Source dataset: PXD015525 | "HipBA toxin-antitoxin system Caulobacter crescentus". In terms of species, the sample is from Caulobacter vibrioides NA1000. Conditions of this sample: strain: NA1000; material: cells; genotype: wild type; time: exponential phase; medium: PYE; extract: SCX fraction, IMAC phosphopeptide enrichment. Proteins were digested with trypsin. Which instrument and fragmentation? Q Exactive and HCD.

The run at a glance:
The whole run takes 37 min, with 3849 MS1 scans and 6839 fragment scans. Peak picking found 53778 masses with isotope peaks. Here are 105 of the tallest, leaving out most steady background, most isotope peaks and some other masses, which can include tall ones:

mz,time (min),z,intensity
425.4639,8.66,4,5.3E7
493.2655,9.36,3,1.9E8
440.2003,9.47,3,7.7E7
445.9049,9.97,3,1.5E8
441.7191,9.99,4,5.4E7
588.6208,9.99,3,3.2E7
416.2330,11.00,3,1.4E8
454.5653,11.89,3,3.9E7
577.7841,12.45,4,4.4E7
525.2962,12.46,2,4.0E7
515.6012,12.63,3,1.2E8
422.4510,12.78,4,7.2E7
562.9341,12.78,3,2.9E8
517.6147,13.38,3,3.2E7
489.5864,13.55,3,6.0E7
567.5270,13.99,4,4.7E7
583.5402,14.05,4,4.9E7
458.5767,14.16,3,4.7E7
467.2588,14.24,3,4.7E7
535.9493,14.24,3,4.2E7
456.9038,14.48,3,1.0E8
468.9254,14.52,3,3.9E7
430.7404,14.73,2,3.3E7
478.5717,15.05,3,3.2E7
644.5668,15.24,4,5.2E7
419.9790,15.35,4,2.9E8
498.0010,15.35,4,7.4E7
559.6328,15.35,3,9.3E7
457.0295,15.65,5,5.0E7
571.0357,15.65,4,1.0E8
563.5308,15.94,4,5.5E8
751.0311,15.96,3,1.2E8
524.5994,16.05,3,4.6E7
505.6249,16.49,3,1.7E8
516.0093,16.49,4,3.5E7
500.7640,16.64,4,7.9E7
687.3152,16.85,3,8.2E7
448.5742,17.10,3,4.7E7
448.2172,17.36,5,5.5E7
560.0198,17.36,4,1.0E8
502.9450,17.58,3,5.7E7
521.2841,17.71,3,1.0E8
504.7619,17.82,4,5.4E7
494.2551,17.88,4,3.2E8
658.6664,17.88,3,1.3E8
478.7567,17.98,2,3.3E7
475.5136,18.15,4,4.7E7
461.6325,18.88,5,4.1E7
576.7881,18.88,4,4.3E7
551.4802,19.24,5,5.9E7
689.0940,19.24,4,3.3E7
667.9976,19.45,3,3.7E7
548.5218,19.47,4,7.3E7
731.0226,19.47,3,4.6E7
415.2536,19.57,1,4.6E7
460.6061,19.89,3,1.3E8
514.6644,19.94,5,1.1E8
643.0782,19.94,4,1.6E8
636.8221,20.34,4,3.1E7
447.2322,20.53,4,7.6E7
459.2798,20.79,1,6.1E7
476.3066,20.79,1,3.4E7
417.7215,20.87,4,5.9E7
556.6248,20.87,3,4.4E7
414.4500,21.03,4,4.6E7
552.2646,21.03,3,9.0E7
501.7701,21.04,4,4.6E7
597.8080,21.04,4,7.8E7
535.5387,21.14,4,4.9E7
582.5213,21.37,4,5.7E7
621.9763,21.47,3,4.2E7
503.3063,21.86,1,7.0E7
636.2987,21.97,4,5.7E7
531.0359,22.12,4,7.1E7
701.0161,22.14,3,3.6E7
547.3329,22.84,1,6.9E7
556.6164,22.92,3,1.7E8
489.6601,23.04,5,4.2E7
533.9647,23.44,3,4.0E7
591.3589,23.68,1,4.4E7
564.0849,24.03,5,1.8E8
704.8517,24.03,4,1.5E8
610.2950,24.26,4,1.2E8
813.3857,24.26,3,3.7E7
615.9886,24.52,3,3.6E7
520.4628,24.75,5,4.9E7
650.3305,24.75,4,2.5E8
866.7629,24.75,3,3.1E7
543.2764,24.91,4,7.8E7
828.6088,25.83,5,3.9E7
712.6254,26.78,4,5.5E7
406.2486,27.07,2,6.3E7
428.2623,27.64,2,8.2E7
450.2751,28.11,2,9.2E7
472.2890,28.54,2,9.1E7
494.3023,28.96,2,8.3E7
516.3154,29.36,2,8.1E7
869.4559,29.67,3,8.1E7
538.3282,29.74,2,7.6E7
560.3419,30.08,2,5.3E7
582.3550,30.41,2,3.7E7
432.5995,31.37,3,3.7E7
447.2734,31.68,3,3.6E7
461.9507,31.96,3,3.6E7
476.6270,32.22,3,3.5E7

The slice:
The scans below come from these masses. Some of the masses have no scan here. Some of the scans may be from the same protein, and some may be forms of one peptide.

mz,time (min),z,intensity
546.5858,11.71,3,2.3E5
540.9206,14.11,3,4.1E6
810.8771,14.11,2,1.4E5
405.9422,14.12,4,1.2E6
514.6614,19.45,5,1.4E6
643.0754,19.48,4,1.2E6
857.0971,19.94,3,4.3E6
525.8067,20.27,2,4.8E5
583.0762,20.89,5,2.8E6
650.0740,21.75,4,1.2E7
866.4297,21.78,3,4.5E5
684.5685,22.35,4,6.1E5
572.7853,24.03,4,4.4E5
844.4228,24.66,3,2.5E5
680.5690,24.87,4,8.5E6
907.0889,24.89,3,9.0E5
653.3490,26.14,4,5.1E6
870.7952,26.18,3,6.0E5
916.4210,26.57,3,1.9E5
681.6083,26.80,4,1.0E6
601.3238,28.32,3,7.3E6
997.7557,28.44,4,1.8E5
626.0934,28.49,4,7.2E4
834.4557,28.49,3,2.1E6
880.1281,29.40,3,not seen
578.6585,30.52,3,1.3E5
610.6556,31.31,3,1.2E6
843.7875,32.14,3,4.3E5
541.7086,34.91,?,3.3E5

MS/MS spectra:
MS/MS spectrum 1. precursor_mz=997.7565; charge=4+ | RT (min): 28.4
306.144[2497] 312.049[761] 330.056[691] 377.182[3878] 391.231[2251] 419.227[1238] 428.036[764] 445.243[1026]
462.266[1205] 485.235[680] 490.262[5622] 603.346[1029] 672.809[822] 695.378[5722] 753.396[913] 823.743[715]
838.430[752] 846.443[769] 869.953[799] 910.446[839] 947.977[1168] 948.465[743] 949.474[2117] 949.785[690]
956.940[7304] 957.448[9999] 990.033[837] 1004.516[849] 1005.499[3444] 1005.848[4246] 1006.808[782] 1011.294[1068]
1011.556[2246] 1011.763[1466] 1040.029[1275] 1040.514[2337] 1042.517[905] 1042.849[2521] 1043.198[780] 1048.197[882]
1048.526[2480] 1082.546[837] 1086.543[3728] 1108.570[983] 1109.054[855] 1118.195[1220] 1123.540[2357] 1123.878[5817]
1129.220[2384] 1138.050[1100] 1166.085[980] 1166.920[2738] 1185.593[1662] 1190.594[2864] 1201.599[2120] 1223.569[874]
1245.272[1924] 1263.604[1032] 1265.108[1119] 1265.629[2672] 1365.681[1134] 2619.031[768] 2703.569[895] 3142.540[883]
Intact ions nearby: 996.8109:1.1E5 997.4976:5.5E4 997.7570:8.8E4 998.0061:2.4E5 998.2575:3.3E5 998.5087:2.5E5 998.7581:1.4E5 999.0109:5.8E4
Candidate peptides:
1. IAAYALQDQGLDTVQANHALGFADDQRDYGVAAQILR (prob. 90%)
Protein: Multifunctional fusion protein (ribA, A0A0H3C6U2)
Matched peaks: 695.378 = y12++; 947.977 = y17++; 1004.516 = y18++; 1040.029 = y19++; 1108.570 = y20++; 1265.108 = y23++; 910.446 = y25+++; 1005.499 = y28+++; 3142.540 = y29+; 1048.197 = y29+++; 1086.543 = y30+++; 1129.220 = y31+++; 1166.920 = y32+++; 1190.594 = y33+++; 419.227 = b4+; 490.262 = b5+; 603.346 = b6+; 846.443 = b8+; 391.231 = a4+; 462.266 = a5+; 306.144 = internal AAY; 377.182 = internal AAYA; 485.235 = internal LQDQ; 1048.526 = y29+++ isotope

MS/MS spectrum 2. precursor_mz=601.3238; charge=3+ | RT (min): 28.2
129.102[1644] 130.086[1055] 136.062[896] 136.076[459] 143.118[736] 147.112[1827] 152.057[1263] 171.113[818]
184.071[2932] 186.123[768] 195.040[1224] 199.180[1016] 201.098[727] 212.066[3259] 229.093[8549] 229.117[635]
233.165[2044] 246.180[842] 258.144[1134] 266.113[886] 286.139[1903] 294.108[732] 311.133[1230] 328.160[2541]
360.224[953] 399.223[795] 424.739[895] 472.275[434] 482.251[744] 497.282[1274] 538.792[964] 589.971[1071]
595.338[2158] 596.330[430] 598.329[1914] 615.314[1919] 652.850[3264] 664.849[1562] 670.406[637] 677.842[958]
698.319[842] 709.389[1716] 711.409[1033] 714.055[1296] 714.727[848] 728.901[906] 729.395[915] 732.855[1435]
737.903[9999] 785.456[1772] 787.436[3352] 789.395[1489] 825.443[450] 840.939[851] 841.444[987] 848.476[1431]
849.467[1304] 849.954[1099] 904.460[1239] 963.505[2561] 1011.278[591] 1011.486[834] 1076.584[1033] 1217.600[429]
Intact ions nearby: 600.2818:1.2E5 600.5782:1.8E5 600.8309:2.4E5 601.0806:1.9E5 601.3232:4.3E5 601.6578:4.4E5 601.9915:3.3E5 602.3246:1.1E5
Candidate peptides:
1. NNVGLDLLDHLTHNVK (prob. 99%)
Protein: 4-hydroxyphenylpyruvate dioxygenase (CCNA_02616, A0A0H3CB33)
Matched peaks: 147.112 = y1+; 246.180 = y2+; 360.224 = y3+; 497.282 = y4+; 598.329 = y5+; 711.409 = y6+; 848.476 = y7+; 424.739 = y7++; 963.505 = y8+; 482.251 = y8++; 1076.584 = y9+; 538.792 = y9++; 595.338 = y10++; 652.850 = y11++; 709.389 = y12++; 737.903 = y13++; 787.436 = y14++; 229.093 = b2+; 328.160 = b3+; 129.102 = y1-H2O+; 130.086 = y1-NH3+; 728.901 = y13-H2O++; 729.395 = y13-NH3++; 212.066 = b2-NH3+; 311.133 = b3-NH3+; 201.098 = a2+; 143.118 = internal GL-CO; 171.113 = internal GL; 229.117 = internal LD; 286.139 = internal GLD; 399.223 = internal GLDL

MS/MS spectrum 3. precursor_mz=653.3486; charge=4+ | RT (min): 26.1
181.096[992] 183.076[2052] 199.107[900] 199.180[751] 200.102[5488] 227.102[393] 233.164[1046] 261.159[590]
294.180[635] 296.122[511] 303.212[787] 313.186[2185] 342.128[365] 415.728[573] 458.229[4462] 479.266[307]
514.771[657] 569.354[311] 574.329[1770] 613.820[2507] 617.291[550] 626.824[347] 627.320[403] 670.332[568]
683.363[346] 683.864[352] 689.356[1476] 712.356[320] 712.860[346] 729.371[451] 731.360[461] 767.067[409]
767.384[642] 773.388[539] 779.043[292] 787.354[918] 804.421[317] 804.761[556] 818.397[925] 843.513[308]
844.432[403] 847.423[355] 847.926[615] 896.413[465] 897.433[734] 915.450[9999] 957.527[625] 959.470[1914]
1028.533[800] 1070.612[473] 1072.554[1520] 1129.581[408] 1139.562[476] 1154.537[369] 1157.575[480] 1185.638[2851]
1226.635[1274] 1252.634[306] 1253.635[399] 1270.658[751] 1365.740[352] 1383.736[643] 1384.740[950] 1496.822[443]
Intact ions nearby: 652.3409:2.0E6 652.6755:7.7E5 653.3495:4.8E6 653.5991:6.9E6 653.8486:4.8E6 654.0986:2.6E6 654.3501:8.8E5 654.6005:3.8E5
Candidate peptides:
1. AQLIWRPYQLDPTLPEDGVDRK (prob. 90%)
Protein: FrnE protein (CCNA_01919, A0A0H3C932)
Matched peaks: 303.212 = y2+; 574.329 = y5+; 689.356 = y6+; 818.397 = y7+; 915.450 = y8+; 458.229 = y8++; 1028.533 = y9+; 514.771 = y9++; 1129.581 = y10+; 1226.635 = y11+; 613.820 = y11++; 804.421 = y20+++; 200.102 = b2+; 313.186 = b3+; 1384.740 = b11+; 897.433 = y8-H2O+; 183.076 = b2-NH3+; 683.864 = b11-H2O++; 181.096 = internal PT-H2O; 199.107 = internal PT; 227.102 = internal PE; 342.128 = internal PED; 569.354 = internal LIWR; 617.291 = internal PYQLD; 804.761 = y20+++ isotope

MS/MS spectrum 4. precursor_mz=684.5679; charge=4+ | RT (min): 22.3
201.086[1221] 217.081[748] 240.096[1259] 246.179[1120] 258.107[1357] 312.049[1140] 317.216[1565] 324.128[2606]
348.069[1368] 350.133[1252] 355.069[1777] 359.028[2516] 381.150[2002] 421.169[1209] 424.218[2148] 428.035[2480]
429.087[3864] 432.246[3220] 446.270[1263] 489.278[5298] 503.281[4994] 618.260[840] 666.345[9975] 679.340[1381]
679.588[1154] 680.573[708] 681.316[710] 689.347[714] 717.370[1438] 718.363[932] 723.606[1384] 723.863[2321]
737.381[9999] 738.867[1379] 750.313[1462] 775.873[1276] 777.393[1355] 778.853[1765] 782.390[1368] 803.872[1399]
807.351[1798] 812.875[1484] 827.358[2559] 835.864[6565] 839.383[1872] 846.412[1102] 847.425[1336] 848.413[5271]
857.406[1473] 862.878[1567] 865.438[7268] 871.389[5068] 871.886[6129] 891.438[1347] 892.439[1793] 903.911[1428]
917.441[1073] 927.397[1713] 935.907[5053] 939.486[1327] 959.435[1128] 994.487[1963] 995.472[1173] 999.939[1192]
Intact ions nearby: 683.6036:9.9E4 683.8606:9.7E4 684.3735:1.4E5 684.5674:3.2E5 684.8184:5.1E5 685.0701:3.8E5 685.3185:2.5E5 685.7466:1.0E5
Candidate peptides:
1. ADHGPSANGM[+15.9949]AFRVENAEQAYADAVK (prob. 99%)
Protein: 4-hydroxyphenylpyruvate dioxygenase (CCNA_02616, A0A0H3CB33)
Matched peaks: 246.179 = y2+; 317.216 = y3+; 432.246 = y4+; 503.281 = y5+; 666.345 = y6+; 737.381 = y7+; 865.438 = y8+; 994.487 = y9+; 782.390 = y14++; 891.438 = y16++; 324.128 = b3+; 381.150 = b4+; 750.313 = b8+; 778.853 = b15++; 835.864 = b16++; 871.389 = b17++; 935.907 = b18++; 999.939 = b19++; 847.425 = y8-H2O+; 848.413 = y8-NH3+; 424.218 = y8-H2O++; 618.260 = b7-H2O+; 827.358 = b16-NH3++; 862.878 = b17-NH3++; 927.397 = b18-NH3++; 201.086 = internal AE; 240.096 = internal EQ-H2O; 258.107 = internal EQ; 350.133 = internal YAD; 421.169 = internal AYAD; 871.886 = b17++ isotope

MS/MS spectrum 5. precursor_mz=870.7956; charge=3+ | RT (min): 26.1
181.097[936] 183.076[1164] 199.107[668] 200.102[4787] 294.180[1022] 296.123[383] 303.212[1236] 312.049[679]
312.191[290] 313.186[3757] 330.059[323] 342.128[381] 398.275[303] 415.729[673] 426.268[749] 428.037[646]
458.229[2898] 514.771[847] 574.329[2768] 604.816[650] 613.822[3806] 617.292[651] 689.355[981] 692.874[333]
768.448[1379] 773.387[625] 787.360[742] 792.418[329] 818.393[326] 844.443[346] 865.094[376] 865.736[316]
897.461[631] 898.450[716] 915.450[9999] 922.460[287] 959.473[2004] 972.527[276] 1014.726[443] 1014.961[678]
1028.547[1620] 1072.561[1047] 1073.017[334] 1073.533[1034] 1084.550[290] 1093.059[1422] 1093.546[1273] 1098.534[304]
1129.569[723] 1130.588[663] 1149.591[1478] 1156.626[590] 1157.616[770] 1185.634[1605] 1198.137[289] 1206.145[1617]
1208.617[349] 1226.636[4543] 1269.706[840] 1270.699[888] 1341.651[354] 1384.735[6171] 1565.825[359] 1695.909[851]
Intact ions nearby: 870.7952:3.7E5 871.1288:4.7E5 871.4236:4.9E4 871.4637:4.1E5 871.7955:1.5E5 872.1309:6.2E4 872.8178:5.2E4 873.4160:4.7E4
Same neutral mass as scan 3, at another charge and at about the same time. The peaks in common include that scan's y6+, y7+, y8+, y8++, y9++, y10+, y11+ and y11++.
Candidate peptides:
1. AQLIWRPYQLDPTLPEDGVDRK (prob. 99%)
Protein: FrnE protein (CCNA_01919, A0A0H3C932)
Matched peaks: 303.212 = y2+; 574.329 = y5+; 689.355 = y6+; 818.393 = y7+; 915.450 = y8+; 458.229 = y8++; 514.771 = y9++; 1129.569 = y10+; 1226.636 = y11+; 613.822 = y11++; 1341.651 = y12+; 1093.059 = y18++; 1149.591 = y19++; 1206.145 = y20++; 200.102 = b2+; 313.186 = b3+; 426.268 = b4+; 768.448 = b6+; 1156.626 = b9+; 1269.706 = b10+; 1384.735 = b11+; 692.874 = b11++; 1695.909 = b14+; 1208.617 = y11-H2O+; 604.816 = y11-H2O++; 1084.550 = y18-NH3++; 183.076 = b2-NH3+; 1565.825 = b13-NH3+; 398.275 = a4+; 181.097 = internal PT-H2O; 199.107 = internal PT; 294.180 = internal PTL-H2O; 312.191 = internal PTL; 342.128 = internal PED; 617.292 = internal PYQLD; 1270.699 = b10+ isotope

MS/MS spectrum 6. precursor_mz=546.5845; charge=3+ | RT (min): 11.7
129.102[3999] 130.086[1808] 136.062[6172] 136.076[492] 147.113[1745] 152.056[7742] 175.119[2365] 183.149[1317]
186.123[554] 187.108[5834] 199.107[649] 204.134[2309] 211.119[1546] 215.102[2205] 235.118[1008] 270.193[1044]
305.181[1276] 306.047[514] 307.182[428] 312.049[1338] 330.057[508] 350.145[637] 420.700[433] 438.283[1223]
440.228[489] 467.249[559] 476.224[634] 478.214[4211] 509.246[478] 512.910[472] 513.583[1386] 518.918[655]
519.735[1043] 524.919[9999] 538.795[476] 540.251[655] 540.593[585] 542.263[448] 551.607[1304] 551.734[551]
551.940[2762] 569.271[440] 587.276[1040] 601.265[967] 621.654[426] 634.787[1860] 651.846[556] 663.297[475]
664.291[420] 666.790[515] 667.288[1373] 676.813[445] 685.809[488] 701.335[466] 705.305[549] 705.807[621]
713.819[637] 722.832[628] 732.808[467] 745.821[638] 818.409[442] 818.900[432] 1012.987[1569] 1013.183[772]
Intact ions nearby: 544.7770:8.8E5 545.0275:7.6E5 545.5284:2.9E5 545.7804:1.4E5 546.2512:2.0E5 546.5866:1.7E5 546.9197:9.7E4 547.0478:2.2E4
Candidate peptides:
1. ARPDRDEDM[+15.9949]VMTGK isolated at M+1 (prob. 99%)
Protein: Xanthine dehydrogenase large subunit (CCNA_02701, A0A0H3CAI4)
Matched peaks: 147.113 = y1+; 204.134 = y2+; 305.181 = y3+; 705.305 = y12++; 440.228 = b4+; 420.700 = b7++; 478.214 = b8++; 551.734 = b9++; 601.265 = b10++; 666.790 = b11++; 745.821 = b13++; 129.102 = y1-H2O+; 130.086 = y1-NH3+; 186.123 = y2-H2O+; 187.108 = y2-NH3+; 211.119 = b2-NH3+; 307.182 = b3-H2O+; 524.919 = precursor-CH4SO+++; 540.251 = precursor-H2O+++; 667.288 = b11++ isotope; 705.807 = y12++ isotope

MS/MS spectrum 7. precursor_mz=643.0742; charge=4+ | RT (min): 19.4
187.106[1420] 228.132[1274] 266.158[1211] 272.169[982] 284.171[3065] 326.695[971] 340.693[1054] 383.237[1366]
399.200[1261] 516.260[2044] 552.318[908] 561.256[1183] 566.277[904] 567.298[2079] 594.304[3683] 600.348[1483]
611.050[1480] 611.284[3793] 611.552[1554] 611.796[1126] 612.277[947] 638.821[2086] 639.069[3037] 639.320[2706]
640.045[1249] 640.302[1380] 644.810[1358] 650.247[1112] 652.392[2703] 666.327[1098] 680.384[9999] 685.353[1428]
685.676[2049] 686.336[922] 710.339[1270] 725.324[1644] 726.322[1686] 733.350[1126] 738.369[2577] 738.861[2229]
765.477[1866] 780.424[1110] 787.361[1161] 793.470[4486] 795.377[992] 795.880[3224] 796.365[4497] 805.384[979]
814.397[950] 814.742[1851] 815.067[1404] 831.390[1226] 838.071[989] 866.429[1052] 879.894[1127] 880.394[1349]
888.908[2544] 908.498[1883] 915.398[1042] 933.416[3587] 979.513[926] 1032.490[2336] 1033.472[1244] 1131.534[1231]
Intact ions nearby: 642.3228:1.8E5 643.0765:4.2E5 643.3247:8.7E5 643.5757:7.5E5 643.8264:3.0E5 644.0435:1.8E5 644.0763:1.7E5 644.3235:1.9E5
Candidate peptides:
1. GAGGRPALLDADGSSIVVHANPDDHK (prob. 99%)
Protein: Superoxide dismutase [Cu-Zn] (sodC, P20379)
Matched peaks: 284.171 = y2+; 399.200 = y3+; 611.284 = y5+; 725.324 = y6+; 796.365 = y7+; 933.416 = y8+; 1032.490 = y9+; 1131.534 = y10+; 566.277 = y10++; 666.327 = y12++; 738.369 = y14++; 795.880 = y15++; 831.390 = y16++; 888.908 = y17++; 814.397 = y24+++; 567.298 = b7+; 680.384 = b8+; 340.693 = b8++; 793.470 = b9+; 908.498 = b10+; 979.513 = b11+; 266.158 = y2-H2O+; 915.398 = y8-H2O+; 787.361 = y15-NH3++; 879.894 = y17-H2O++; 880.394 = y17-NH3++; 652.392 = a8+; 765.477 = a9+; 638.821 = precursor-NH3++++; 639.069 = precursor-NH3++++ isotope; 639.320 = precursor-NH3++++ 2nd isotope

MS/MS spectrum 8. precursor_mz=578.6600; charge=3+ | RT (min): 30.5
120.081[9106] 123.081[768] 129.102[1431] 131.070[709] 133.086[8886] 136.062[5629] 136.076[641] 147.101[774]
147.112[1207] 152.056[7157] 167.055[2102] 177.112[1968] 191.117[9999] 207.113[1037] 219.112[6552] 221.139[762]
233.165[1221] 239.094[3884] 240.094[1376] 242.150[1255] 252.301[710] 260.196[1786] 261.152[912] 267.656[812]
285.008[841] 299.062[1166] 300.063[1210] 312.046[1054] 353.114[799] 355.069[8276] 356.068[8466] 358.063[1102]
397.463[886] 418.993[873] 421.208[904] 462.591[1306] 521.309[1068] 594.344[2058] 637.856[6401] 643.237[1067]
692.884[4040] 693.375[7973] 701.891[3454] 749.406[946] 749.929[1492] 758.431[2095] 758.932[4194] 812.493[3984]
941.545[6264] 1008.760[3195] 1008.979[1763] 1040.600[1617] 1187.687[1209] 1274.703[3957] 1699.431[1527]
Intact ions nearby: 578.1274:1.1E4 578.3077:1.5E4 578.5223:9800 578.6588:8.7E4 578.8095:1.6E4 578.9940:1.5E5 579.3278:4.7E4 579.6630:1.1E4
Candidate peptides:
1. AFIQSFVEGLRPELK (prob. 99%)
Protein: Short chain dehydrogenase (CCNA_02422, A0A0H3CAL7)
Matched peaks: 147.112 = y1+; 260.196 = y2+; 812.493 = y7+; 941.545 = y8+; 1040.600 = y9+; 1187.687 = y10+; 594.344 = y10++; 1274.703 = y11+; 637.856 = y11++; 701.891 = y12++; 758.431 = y13++; 219.112 = b2+; 129.102 = y1-H2O+; 692.884 = y12-H2O++; 693.375 = y12-NH3++; 749.929 = y13-NH3++; 191.117 = a2+; 242.150 = internal IQ; 120.081 = immonium F

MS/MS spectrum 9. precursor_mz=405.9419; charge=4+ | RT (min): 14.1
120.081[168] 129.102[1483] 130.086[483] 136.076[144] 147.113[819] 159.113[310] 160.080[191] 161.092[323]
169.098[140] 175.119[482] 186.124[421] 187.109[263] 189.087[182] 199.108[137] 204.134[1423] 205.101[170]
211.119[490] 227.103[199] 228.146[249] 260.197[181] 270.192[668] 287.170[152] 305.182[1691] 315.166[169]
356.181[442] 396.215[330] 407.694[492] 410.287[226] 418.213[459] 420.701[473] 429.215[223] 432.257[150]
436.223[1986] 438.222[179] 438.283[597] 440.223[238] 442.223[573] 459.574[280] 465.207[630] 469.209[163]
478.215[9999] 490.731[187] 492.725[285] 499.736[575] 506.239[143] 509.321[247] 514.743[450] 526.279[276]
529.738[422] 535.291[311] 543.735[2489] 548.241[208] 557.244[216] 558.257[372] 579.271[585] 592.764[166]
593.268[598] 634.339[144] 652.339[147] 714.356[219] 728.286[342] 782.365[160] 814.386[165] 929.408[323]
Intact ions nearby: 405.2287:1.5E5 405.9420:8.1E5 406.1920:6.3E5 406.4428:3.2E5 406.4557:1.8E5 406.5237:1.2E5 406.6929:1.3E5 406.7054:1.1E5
Candidate peptides:
1. ARPDRDEDMVMTGK (prob. 99%)
Protein: Xanthine dehydrogenase large subunit (CCNA_02701, A0A0H3CAI4)
Matched peaks: 147.113 = y1+; 204.134 = y2+; 305.182 = y3+; 436.223 = y4+; 535.291 = y5+; 465.207 = y12+++; 228.146 = b2+; 440.223 = b4+; 356.181 = b6++; 420.701 = b7++; 478.215 = b8++; 543.735 = b9++; 593.268 = b10++; 129.102 = y1-H2O+; 130.086 = y1-NH3+; 186.124 = y2-H2O+; 187.109 = y2-NH3+; 287.170 = y3-H2O+; 418.213 = y4-H2O+; 211.119 = b2-NH3+; 469.209 = b8-H2O++; 728.286 = internal PDRDED

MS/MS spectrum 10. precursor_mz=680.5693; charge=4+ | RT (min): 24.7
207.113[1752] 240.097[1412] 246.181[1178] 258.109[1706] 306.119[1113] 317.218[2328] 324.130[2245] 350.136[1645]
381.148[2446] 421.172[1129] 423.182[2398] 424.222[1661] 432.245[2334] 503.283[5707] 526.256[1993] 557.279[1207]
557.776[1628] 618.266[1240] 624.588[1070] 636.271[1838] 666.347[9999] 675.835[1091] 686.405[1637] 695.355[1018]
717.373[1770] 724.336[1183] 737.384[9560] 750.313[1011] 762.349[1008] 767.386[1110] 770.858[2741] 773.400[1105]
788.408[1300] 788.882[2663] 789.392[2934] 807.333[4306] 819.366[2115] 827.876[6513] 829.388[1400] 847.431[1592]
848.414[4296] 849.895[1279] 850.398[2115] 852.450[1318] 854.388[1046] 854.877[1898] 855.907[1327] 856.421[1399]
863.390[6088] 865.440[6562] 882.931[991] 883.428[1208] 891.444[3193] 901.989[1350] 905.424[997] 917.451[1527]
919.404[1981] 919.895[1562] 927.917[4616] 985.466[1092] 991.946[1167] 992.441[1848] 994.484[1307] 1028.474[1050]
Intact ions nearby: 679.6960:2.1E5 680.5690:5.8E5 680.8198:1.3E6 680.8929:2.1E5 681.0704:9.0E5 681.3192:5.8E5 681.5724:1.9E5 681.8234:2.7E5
Compared with scan 4, this peptide measures about 15.99 Da lighter. The peaks in common include scan 4's y3+, y4+, y5+, y6+, y7+, y8+, y9+ and y16++. Moved by the same mass, divided by the ion's charge: that scan's b15++ to 770.858, b16++ to 827.876, b17++ to 863.390, b18++ to 927.917, b19++ to 991.946.
Candidate peptides:
1. ADHGPSANGMAFRVENAEQAYADAVK (prob. 99%)
Protein: 4-hydroxyphenylpyruvate dioxygenase (CCNA_02616, A0A0H3CB33)
Matched peaks: 246.181 = y2+; 317.218 = y3+; 432.245 = y4+; 503.283 = y5+; 666.347 = y6+; 737.384 = y7+; 865.440 = y8+; 994.484 = y9+; 891.444 = y16++; 985.466 = y18++; 324.130 = b3+; 381.148 = b4+; 636.271 = b7+; 750.313 = b8+; 807.333 = b9+; 770.858 = b15++; 827.876 = b16++; 863.390 = b17++; 927.917 = b18++; 991.946 = b19++; 847.431 = y8-H2O+; 848.414 = y8-NH3+; 424.222 = y8-H2O++; 882.931 = y16-NH3++; 306.119 = b3-H2O+; 618.266 = b7-H2O+; 819.366 = b16-NH3++; 854.388 = b17-H2O++; 854.877 = b17-NH3++; 919.404 = b18-NH3++; 240.097 = internal EQ-H2O; 258.109 = internal EQ; 350.136 = internal YAD; 421.172 = internal AYAD; 883.428 = y16-NH3++ isotope; 992.441 = b19++ isotope

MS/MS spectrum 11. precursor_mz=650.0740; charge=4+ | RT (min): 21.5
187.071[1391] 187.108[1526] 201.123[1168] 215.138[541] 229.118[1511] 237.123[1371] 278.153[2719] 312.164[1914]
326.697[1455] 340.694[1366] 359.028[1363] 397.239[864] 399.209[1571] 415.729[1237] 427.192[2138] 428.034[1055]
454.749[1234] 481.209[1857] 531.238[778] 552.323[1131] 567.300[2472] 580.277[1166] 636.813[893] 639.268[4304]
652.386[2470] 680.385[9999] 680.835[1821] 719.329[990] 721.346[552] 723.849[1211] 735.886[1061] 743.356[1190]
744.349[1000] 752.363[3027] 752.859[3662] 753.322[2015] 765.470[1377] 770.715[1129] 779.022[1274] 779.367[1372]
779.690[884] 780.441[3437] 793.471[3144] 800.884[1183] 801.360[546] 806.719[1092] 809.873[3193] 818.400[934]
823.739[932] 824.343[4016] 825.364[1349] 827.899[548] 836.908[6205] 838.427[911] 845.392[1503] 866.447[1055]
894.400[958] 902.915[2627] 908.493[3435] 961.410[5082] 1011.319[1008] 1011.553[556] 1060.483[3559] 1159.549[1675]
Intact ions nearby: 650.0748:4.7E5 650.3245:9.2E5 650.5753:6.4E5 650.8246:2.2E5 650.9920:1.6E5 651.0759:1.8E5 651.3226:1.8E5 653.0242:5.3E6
Candidate peptides: no peptide assigned

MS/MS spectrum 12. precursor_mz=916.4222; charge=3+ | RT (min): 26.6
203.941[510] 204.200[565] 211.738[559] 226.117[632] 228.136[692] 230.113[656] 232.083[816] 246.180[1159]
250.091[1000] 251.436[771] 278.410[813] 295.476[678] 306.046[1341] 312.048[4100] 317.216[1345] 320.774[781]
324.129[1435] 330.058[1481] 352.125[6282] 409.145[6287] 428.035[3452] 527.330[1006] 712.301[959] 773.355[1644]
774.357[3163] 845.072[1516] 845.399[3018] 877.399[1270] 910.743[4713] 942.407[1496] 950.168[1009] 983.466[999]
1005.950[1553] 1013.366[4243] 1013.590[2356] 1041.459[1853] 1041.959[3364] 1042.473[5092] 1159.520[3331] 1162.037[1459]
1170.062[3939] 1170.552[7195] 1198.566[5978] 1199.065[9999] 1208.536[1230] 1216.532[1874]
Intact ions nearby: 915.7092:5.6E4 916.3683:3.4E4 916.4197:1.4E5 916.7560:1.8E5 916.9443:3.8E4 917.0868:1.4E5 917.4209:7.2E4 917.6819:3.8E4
Candidate peptides:
1. [+27.9949]-ADHGPSANGMAFRVENAEQAYADAVK (prob. 35%)
Protein: 4-hydroxyphenylpyruvate dioxygenase (CCNA_02616, A0A0H3CB33), if the peptide is right
Matched peaks: 246.180 = y2+; 317.216 = y3+; 1170.062 = y22++; 1198.566 = y23++; 845.072 = y24+++; 352.125 = b3+; 409.145 = b4+; 877.399 = b17++; 1005.950 = b19++; 1041.459 = b20++; 324.129 = a3+; 910.743 = precursor-NH3+++; 845.399 = y24+++ isotope; 1041.959 = b20++ isotope; 1199.065 = y23++ isotope

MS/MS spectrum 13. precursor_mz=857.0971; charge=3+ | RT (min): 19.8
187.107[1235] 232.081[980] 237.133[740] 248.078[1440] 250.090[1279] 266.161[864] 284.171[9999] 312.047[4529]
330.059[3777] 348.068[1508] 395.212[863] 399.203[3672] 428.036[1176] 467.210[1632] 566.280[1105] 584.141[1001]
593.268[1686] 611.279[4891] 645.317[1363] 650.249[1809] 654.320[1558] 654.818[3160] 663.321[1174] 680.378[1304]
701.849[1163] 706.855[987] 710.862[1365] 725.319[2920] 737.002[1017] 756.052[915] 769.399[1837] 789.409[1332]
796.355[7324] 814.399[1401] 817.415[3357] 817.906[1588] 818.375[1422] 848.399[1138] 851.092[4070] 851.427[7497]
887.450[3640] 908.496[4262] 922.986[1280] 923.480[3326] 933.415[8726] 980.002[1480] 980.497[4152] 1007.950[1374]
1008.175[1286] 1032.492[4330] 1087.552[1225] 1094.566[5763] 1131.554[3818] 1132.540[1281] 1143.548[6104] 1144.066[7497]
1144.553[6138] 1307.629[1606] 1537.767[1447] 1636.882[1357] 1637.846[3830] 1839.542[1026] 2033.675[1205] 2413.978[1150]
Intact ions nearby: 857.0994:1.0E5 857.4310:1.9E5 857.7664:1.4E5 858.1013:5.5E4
The same neutral mass as scan 7, in a different charge state and at about the same time. The peaks in common include scan 7's y2+, y5+, y6+, y7+, y8+, y9+, y10+ and y10++.
Candidate peptides:
1. GAGGRPALLDADGSSIVVHANPDDHK (prob. 90%)
Protein: Superoxide dismutase [Cu-Zn] (sodC, P20379)
Matched peaks: 284.171 = y2+; 611.279 = y5+; 725.319 = y6+; 796.355 = y7+; 933.415 = y8+; 467.210 = y8++; 1032.492 = y9+; 1131.554 = y10+; 566.280 = y10++; 399.203 = b5+; 680.378 = b8+; 908.496 = b10+; 1094.566 = b12+; 663.321 = b15++; 1537.767 = b17+; 769.399 = b17++; 1636.882 = b18+; 887.450 = b19++; 922.986 = b20++; 980.002 = b21++; 1143.548 = b24++; 266.161 = y2-H2O+; 593.268 = y5-H2O+; 1307.629 = b15-H2O+; 654.320 = b15-H2O++; 654.818 = b15-NH3++; 710.862 = b16-H2O++; 851.092 = precursor-H2O+++; 851.427 = precursor-NH3+++; 237.133 = internal VH

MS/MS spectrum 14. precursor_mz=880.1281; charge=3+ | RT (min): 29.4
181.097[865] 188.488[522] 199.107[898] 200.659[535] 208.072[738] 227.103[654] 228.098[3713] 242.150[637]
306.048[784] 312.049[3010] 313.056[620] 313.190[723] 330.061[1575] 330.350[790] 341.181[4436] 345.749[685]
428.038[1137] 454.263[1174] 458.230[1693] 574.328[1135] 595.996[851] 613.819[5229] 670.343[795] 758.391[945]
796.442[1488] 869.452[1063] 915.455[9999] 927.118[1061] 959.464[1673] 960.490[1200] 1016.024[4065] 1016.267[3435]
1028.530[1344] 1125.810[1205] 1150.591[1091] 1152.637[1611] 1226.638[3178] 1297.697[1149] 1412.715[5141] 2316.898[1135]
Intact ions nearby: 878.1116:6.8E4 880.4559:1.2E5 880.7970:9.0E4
Candidate peptides:
1. [+27.9949]-AQLIWRPYQLDPTLPEDGVDRK (prob. 40%)
Protein: FrnE protein (CCNA_01919, A0A0H3C932), if the peptide is right
Matched peaks: 574.328 = y5+; 915.455 = y8+; 458.230 = y8++; 1028.530 = y9+; 1226.638 = y11+; 613.819 = y11++; 228.098 = b2+; 341.181 = b3+; 454.263 = b4+; 796.442 = b6+; 1297.697 = b10+; 1412.715 = b11+; 313.190 = a3+; 181.097 = internal PT-H2O; 199.107 = internal PT; 227.103 = internal PE; 242.150 = internal QL

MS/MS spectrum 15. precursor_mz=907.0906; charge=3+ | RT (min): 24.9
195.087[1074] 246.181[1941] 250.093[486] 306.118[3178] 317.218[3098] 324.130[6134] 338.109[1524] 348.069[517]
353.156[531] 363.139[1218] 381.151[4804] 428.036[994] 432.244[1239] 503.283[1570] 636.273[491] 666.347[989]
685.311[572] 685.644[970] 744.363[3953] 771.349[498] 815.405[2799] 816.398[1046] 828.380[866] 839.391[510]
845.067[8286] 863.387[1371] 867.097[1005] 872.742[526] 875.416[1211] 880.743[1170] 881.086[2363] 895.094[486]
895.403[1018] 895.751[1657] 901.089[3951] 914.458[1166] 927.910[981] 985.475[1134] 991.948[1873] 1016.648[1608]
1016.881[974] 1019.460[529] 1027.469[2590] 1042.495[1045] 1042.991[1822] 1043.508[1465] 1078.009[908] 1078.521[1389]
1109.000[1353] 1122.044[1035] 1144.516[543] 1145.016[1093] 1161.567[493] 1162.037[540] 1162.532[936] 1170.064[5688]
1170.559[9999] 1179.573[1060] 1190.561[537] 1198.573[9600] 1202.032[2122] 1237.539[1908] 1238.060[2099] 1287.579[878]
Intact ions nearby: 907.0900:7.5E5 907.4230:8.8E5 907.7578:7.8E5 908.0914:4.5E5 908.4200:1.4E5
The same neutral mass as scan 10, at another charge and at about the same time. The peaks in common include scan 10's b18++, b19++, y2+, y3+, y4+, y5+, y6+ and y18++.
Candidate peptides:
1. ADHGPSANGMAFRVENAEQAYADAVK (prob. 99%)
Protein: 4-hydroxyphenylpyruvate dioxygenase (CCNA_02616, A0A0H3CB33)
Matched peaks: 246.181 = y2+; 317.218 = y3+; 432.244 = y4+; 503.283 = y5+; 666.347 = y6+; 1179.573 = y11+; 985.475 = y18++; 1042.495 = y19++; 1078.009 = y20++; 1170.064 = y22++; 1198.573 = y23++; 845.067 = y24+++; 324.130 = b3+; 381.151 = b4+; 636.273 = b7+; 863.387 = b17++; 927.910 = b18++; 991.948 = b19++; 1027.469 = b20++; 1109.000 = b21++; 1144.516 = b22++; 1202.032 = b23++; 1237.539 = b24++; 1161.567 = y11-H2O+; 1162.532 = y11-NH3+; 306.118 = b3-H2O+; 363.139 = b4-H2O+; 353.156 = a4+; 901.089 = precursor-H2O+++; 195.087 = internal HG; 1042.991 = y19++ isotope; 1145.016 = b22++ isotope; 1170.559 = y22++ isotope

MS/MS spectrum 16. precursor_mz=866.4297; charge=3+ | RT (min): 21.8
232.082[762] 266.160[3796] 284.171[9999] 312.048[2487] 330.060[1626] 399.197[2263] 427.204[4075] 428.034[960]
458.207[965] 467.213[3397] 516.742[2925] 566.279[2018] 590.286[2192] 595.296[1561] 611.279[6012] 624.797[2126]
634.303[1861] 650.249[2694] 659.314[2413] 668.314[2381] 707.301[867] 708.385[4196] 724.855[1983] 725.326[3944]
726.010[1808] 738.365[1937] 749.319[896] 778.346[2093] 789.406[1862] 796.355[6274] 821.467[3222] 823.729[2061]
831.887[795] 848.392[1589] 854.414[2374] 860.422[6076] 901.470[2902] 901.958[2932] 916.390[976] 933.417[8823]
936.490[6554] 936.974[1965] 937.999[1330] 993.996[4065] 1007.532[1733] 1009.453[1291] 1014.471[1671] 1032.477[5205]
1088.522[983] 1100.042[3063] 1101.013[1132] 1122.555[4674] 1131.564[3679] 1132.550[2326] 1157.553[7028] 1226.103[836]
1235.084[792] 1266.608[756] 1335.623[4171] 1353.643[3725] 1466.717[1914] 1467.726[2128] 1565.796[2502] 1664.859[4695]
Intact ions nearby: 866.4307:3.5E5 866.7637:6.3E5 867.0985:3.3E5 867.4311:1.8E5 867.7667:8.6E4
Candidate peptides:
1. [+27.9949]-GAGGRPALLDADGSSIVVHANPDDHK (prob. 25%)
Protein: Superoxide dismutase [Cu-Zn] (sodC, P20379), if the peptide is right
Matched peaks: 284.171 = y2+; 399.197 = y3+; 611.279 = y5+; 725.326 = y6+; 796.355 = y7+; 933.417 = y8+; 467.213 = y8++; 1032.477 = y9+; 516.742 = y9++; 1131.564 = y10+; 566.279 = y10++; 738.365 = y14++; 427.204 = b5+; 595.296 = b7+; 708.385 = b8+; 821.467 = b9+; 936.490 = b10+; 1007.532 = b11+; 1122.555 = b12+; 590.286 = b13++; 1266.608 = b14+; 1353.643 = b15+; 1466.717 = b16+; 1565.796 = b17+; 1664.859 = b18+; 901.470 = b19++; 936.974 = b20++; 993.996 = b21++; 1100.042 = b23++; 1157.553 = b24++; 1226.103 = b25++; 266.160 = y2-H2O+; 707.301 = y6-H2O+; 778.346 = y7-H2O+; 916.390 = y8-NH3+; 458.207 = y8-H2O++; 1014.471 = y9-H2O+; 624.797 = b14-H2O++; 1335.623 = b15-H2O+; 668.314 = b15-H2O++; 724.855 = b16-H2O++; 860.422 = precursor-H2O+++; 1467.726 = b16+ isotope

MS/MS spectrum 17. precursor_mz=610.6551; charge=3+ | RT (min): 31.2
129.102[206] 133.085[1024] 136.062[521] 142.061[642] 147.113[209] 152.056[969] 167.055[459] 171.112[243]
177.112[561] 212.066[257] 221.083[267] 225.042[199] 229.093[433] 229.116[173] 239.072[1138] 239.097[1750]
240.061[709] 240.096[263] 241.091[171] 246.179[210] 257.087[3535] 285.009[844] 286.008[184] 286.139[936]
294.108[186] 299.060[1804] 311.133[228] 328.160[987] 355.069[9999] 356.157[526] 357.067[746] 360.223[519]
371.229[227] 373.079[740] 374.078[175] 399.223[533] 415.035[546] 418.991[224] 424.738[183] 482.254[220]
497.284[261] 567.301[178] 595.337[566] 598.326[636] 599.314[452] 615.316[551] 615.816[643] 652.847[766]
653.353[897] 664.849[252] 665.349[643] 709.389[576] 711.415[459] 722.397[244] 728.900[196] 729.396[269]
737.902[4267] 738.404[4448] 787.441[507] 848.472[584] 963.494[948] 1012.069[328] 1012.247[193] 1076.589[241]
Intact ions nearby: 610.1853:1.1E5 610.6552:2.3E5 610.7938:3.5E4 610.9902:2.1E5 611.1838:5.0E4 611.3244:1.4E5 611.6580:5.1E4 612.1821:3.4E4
Relative to scan 2, the neutral mass is about 27.99 Da heavier. The peaks in common include scan 2's y8+, y8++, y9+, y10++, y11++, y12++, y13++ and y14++. Moved by the same mass: that scan's b2+ to 257.087, b3+ to 356.157.
Candidate peptides:
1. [+27.9949]-NNVGLDLLDHLTHNVK (prob. 80%)
Protein: 4-hydroxyphenylpyruvate dioxygenase (CCNA_02616, A0A0H3CB33), if the peptide is right
Matched peaks: 147.113 = y1+; 246.179 = y2+; 360.223 = y3+; 497.284 = y4+; 598.326 = y5+; 711.415 = y6+; 848.472 = y7+; 424.738 = y7++; 963.494 = y8+; 482.254 = y8++; 1076.589 = y9+; 595.337 = y10++; 652.847 = y11++; 709.389 = y12++; 737.902 = y13++; 787.441 = y14++; 257.087 = b2+; 356.157 = b3+; 129.102 = y1-H2O+; 728.900 = y13-H2O++; 729.396 = y13-NH3++; 240.061 = b2-NH3+; 229.093 = a2+; 328.160 = a3+; 286.139 = internal GLD; 399.223 = internal GLDL; 653.353 = y11++ isotope; 738.404 = y13++ isotope

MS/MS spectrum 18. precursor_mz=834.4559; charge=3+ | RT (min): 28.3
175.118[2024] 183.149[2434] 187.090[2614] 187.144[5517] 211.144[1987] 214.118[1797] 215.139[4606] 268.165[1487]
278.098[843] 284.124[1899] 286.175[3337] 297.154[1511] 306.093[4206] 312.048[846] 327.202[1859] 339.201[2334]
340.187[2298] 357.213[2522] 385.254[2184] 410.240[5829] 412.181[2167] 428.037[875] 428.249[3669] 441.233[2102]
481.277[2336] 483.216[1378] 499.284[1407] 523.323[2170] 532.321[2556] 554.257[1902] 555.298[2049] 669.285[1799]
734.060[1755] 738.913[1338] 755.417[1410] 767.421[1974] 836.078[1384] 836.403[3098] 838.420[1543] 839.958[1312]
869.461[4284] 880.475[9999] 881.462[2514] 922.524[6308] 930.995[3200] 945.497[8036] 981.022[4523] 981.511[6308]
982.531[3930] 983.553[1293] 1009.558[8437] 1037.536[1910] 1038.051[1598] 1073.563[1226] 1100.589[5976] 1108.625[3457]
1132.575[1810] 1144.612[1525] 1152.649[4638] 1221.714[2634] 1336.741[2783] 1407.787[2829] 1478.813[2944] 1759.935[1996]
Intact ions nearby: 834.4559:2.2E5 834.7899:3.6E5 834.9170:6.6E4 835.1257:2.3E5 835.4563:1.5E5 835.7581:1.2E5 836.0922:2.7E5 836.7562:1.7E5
Candidate peptides:
1. TIAAAIAPDAQAADLVSPGHVFPLR (prob. 99%)
Protein: Multifunctional fusion protein (ribA, A0A0H3C6U2)
Matched peaks: 175.118 = y1+; 385.254 = y3+; 532.321 = y4+; 922.524 = y8+; 1009.558 = y9+; 1108.625 = y10+; 1221.714 = y11+; 1336.741 = y12+; 1407.787 = y13+; 1478.813 = y14+; 945.497 = y18++; 981.022 = y19++; 215.139 = b2+; 286.175 = b3+; 357.213 = b4+; 428.249 = b5+; 268.165 = b3-H2O+; 339.201 = b4-H2O+; 410.240 = b5-H2O+; 523.323 = b6-H2O+; 187.144 = a2+; 183.149 = internal PL-CO; 211.144 = internal PL; 214.118 = internal AAA; 284.124 = internal APD; 327.202 = internal IAAA; 412.181 = internal PDAQ; 483.216 = internal PDAQA; 554.257 = internal PDAQAA

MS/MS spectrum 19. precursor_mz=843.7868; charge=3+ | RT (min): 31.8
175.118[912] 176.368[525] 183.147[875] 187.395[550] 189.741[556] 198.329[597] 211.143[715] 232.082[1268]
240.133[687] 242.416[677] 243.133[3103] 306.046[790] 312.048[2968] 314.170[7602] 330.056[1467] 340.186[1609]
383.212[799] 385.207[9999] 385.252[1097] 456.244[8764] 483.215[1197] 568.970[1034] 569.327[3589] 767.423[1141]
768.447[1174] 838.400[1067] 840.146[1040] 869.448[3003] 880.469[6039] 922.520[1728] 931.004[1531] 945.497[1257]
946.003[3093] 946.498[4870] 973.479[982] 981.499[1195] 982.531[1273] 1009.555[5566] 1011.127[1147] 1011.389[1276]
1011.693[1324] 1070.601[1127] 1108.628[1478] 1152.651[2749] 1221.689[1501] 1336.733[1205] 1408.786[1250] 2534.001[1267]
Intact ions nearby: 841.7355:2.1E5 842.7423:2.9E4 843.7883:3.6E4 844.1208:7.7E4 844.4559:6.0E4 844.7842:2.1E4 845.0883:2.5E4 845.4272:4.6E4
Relative to scan 18, the neutral mass is about 27.99 Da heavier. Recurring here: scan 18's y1+, y3+, y8+, y9+, y10+, y12+ and y18++. Shifted by that mass: scan 18's b2+ to 243.133, b3+ to 314.170, b4+ to 385.207, b5+ to 456.244.
Candidate peptides:
1. [+27.9949]-TIAAAIAPDAQAADLVSPGHVFPLR (prob. 90%)
Protein: Multifunctional fusion protein (ribA, A0A0H3C6U2)
Matched peaks: 175.118 = y1+; 385.252 = y3+; 768.447 = y6+; 922.520 = y8+; 1009.555 = y9+; 1108.628 = y10+; 1336.733 = y12+; 945.497 = y18++; 243.133 = b2+; 314.170 = b3+; 385.207 = b4+; 456.244 = b5+; 569.327 = b6+; 183.147 = internal PL-CO; 211.143 = internal PL; 483.215 = internal PDAQA

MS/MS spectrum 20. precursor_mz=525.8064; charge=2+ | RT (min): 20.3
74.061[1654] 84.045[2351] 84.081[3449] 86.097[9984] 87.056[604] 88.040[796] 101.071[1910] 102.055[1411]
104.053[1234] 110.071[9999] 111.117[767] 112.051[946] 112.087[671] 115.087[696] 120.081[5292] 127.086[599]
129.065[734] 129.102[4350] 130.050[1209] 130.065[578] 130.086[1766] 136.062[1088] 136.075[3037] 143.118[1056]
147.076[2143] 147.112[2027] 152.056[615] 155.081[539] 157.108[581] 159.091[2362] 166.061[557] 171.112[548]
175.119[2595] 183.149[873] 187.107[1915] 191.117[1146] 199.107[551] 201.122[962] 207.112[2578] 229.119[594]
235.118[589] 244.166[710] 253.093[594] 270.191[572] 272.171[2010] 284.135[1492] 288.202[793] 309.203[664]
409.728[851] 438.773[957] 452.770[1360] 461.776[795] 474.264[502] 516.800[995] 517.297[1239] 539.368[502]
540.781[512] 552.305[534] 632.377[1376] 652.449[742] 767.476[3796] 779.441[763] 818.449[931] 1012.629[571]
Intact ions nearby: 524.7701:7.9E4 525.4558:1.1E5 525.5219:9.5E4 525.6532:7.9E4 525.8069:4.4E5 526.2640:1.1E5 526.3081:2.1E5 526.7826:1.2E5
Candidate peptides:
1. RVLGLLDHQ (prob. 98%)
Protein: Acyl-CoA dehydrogenase (CCNA_02128, A0A0H3CB66)
Matched peaks: 147.076 = y1+; 284.135 = y2+; 539.368 = b5+; 652.449 = b6+; 767.476 = b7+; 452.770 = b8++; 129.065 = y1-H2O+; 130.050 = y1-NH3+; 516.800 = precursor-H2O++; 517.297 = precursor-NH3++; 84.045 = immonium Q-NH3; 86.097 = immonium L/I; 88.040 = immonium D; 101.071 = immonium Q; 110.071 = immonium H; 112.087 = immonium R-NH3

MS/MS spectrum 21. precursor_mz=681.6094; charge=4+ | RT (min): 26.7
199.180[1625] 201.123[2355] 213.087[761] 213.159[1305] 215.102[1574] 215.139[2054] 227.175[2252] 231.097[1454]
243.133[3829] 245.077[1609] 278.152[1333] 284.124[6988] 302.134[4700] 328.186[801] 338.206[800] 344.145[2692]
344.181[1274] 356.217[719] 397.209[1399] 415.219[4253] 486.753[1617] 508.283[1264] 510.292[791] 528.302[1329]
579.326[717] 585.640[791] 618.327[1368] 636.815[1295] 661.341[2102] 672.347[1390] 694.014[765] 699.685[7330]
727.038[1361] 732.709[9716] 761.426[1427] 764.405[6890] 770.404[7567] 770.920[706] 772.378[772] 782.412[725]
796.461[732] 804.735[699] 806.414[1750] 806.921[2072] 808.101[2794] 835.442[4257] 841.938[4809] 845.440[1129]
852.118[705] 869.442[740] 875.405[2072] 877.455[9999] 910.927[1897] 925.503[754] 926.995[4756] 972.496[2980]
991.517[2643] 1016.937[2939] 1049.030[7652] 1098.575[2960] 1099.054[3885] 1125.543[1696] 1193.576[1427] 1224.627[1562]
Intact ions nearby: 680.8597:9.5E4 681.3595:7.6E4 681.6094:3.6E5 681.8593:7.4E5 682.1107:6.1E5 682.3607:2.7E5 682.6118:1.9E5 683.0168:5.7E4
Candidate peptides:
1. ATELLVDEVAAARLPSDHAGQAFSVR (prob. 99%)
Protein: Multifunctional fusion protein (ribA, A0A0H3C6U2)
Matched peaks: 508.283 = y4+; 579.326 = y5+; 764.405 = y7+; 835.442 = y8+; 972.496 = y9+; 486.753 = y9++; 806.414 = y15++; 841.938 = y16++; 877.455 = y17++; 926.995 = y18++; 618.327 = y18+++; 991.517 = y19++; 661.341 = y19+++; 1049.030 = y20++; 699.685 = y20+++; 1098.575 = y21++; 732.709 = y21+++; 770.404 = y22+++; 808.101 = y23+++; 302.134 = b3+; 415.219 = b4+; 528.302 = b5+; 284.124 = b3-H2O+; 397.209 = b4-H2O+; 510.292 = b5-H2O+; 199.180 = internal LL-CO; 213.087 = internal TE-H2O; 213.159 = internal LV; 215.102 = internal VD; 215.139 = internal EL-CO; 227.175 = internal LL; 231.097 = internal TE; 243.133 = internal EL; 245.077 = internal DE; 328.186 = internal LVD; 338.206 = internal ELL-H2O; 344.145 = internal VDE; 344.181 = internal TEL; 356.217 = internal ELL; 806.921 = y15++ isotope

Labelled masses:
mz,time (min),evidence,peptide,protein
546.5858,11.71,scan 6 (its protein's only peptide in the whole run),ARPDRDEDM[+15.9949]VMTGK isolated at M+1,Xanthine dehydrogenase large subunit (A0A0H3CAI4) (rests on one peptide)
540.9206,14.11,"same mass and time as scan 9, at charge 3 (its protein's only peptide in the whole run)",ARPDRDEDMVMTGK,Xanthine dehydrogenase large subunit (A0A0H3CAI4) (rests on one peptide)
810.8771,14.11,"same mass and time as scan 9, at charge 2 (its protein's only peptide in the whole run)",ARPDRDEDMVMTGK,Xanthine dehydrogenase large subunit (A0A0H3CAI4) (rests on one peptide)
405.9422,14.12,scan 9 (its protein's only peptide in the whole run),ARPDRDEDMVMTGK,Xanthine dehydrogenase large subunit (A0A0H3CAI4) (rests on one peptide)
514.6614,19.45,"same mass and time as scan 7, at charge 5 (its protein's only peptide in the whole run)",GAGGRPALLDADGSSIVVHANPDDHK,sodC (rests on one peptide)
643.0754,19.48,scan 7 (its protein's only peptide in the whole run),GAGGRPALLDADGSSIVVHANPDDHK,sodC (rests on one peptide)
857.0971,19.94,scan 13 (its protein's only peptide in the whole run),GAGGRPALLDADGSSIVVHANPDDHK,sodC (rests on one peptide)
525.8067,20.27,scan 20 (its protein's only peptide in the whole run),RVLGLLDHQ,Acyl-CoA dehydrogenase (A0A0H3CB66) (rests on one peptide)
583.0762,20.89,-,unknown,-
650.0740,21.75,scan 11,unknown,-
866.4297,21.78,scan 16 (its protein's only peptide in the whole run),[+27.9949]-GAGGRPALLDADGSSIVVHANPDDHK (only a guess),"sodC, if the peptide is right (rests on one peptide)"
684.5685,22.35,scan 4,ADHGPSANGM[+15.9949]AFRVENAEQAYADAVK,4-hydroxyphenylpyruvate dioxygenase (A0A0H3CB33)
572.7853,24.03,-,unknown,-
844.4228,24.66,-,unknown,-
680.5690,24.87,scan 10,ADHGPSANGMAFRVENAEQAYADAVK,4-hydroxyphenylpyruvate dioxygenase (A0A0H3CB33)
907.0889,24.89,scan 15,ADHGPSANGMAFRVENAEQAYADAVK,4-hydroxyphenylpyruvate dioxygenase (A0A0H3CB33)
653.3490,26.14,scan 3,AQLIWRPYQLDPTLPEDGVDRK,FrnE protein (A0A0H3C932)
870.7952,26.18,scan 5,AQLIWRPYQLDPTLPEDGVDRK,FrnE protein (A0A0H3C932)
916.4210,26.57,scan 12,[+27.9949]-ADHGPSANGMAFRVENAEQAYADAVK (only a guess),"4-hydroxyphenylpyruvate dioxygenase (A0A0H3CB33), if the peptide is right"
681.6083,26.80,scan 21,ATELLVDEVAAARLPSDHAGQAFSVR,ribA
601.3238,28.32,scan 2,NNVGLDLLDHLTHNVK,4-hydroxyphenylpyruvate dioxygenase (A0A0H3CB33)
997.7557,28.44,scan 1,IAAYALQDQGLDTVQANHALGFADDQRDYGVAAQILR,ribA
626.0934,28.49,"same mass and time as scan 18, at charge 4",TIAAAIAPDAQAADLVSPGHVFPLR,ribA
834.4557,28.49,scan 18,TIAAAIAPDAQAADLVSPGHVFPLR,ribA
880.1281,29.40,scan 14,[+27.9949]-AQLIWRPYQLDPTLPEDGVDRK (only a guess),"FrnE protein (A0A0H3C932), if the peptide is right"
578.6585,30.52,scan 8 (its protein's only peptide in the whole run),AFIQSFVEGLRPELK,Short chain dehydrogenase (A0A0H3CAL7) (rests on one peptide)
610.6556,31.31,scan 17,[+27.9949]-NNVGLDLLDHLTHNVK (uncertain),"4-hydroxyphenylpyruvate dioxygenase (A0A0H3CB33), if the peptide is right"
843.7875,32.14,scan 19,[+27.9949]-TIAAAIAPDAQAADLVSPGHVFPLR,ribA
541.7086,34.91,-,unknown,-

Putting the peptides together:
- Scans 1, 18, 19 and 21: 3 peptides of Multifunctional fusion protein (ribA, A0A0H3C6U2). These scans cover residues 105-129, 199-224 and 304-340 of its 400 residues.
- Scans 2, 4, 10 and 15: 2 peptides of 4-hydroxyphenylpyruvate dioxygenase (CCNA_02616, A0A0H3CB33). These scans cover residues 73-98 and 155-170 of its 357 residues. Scans 12 and 17 may belong here too.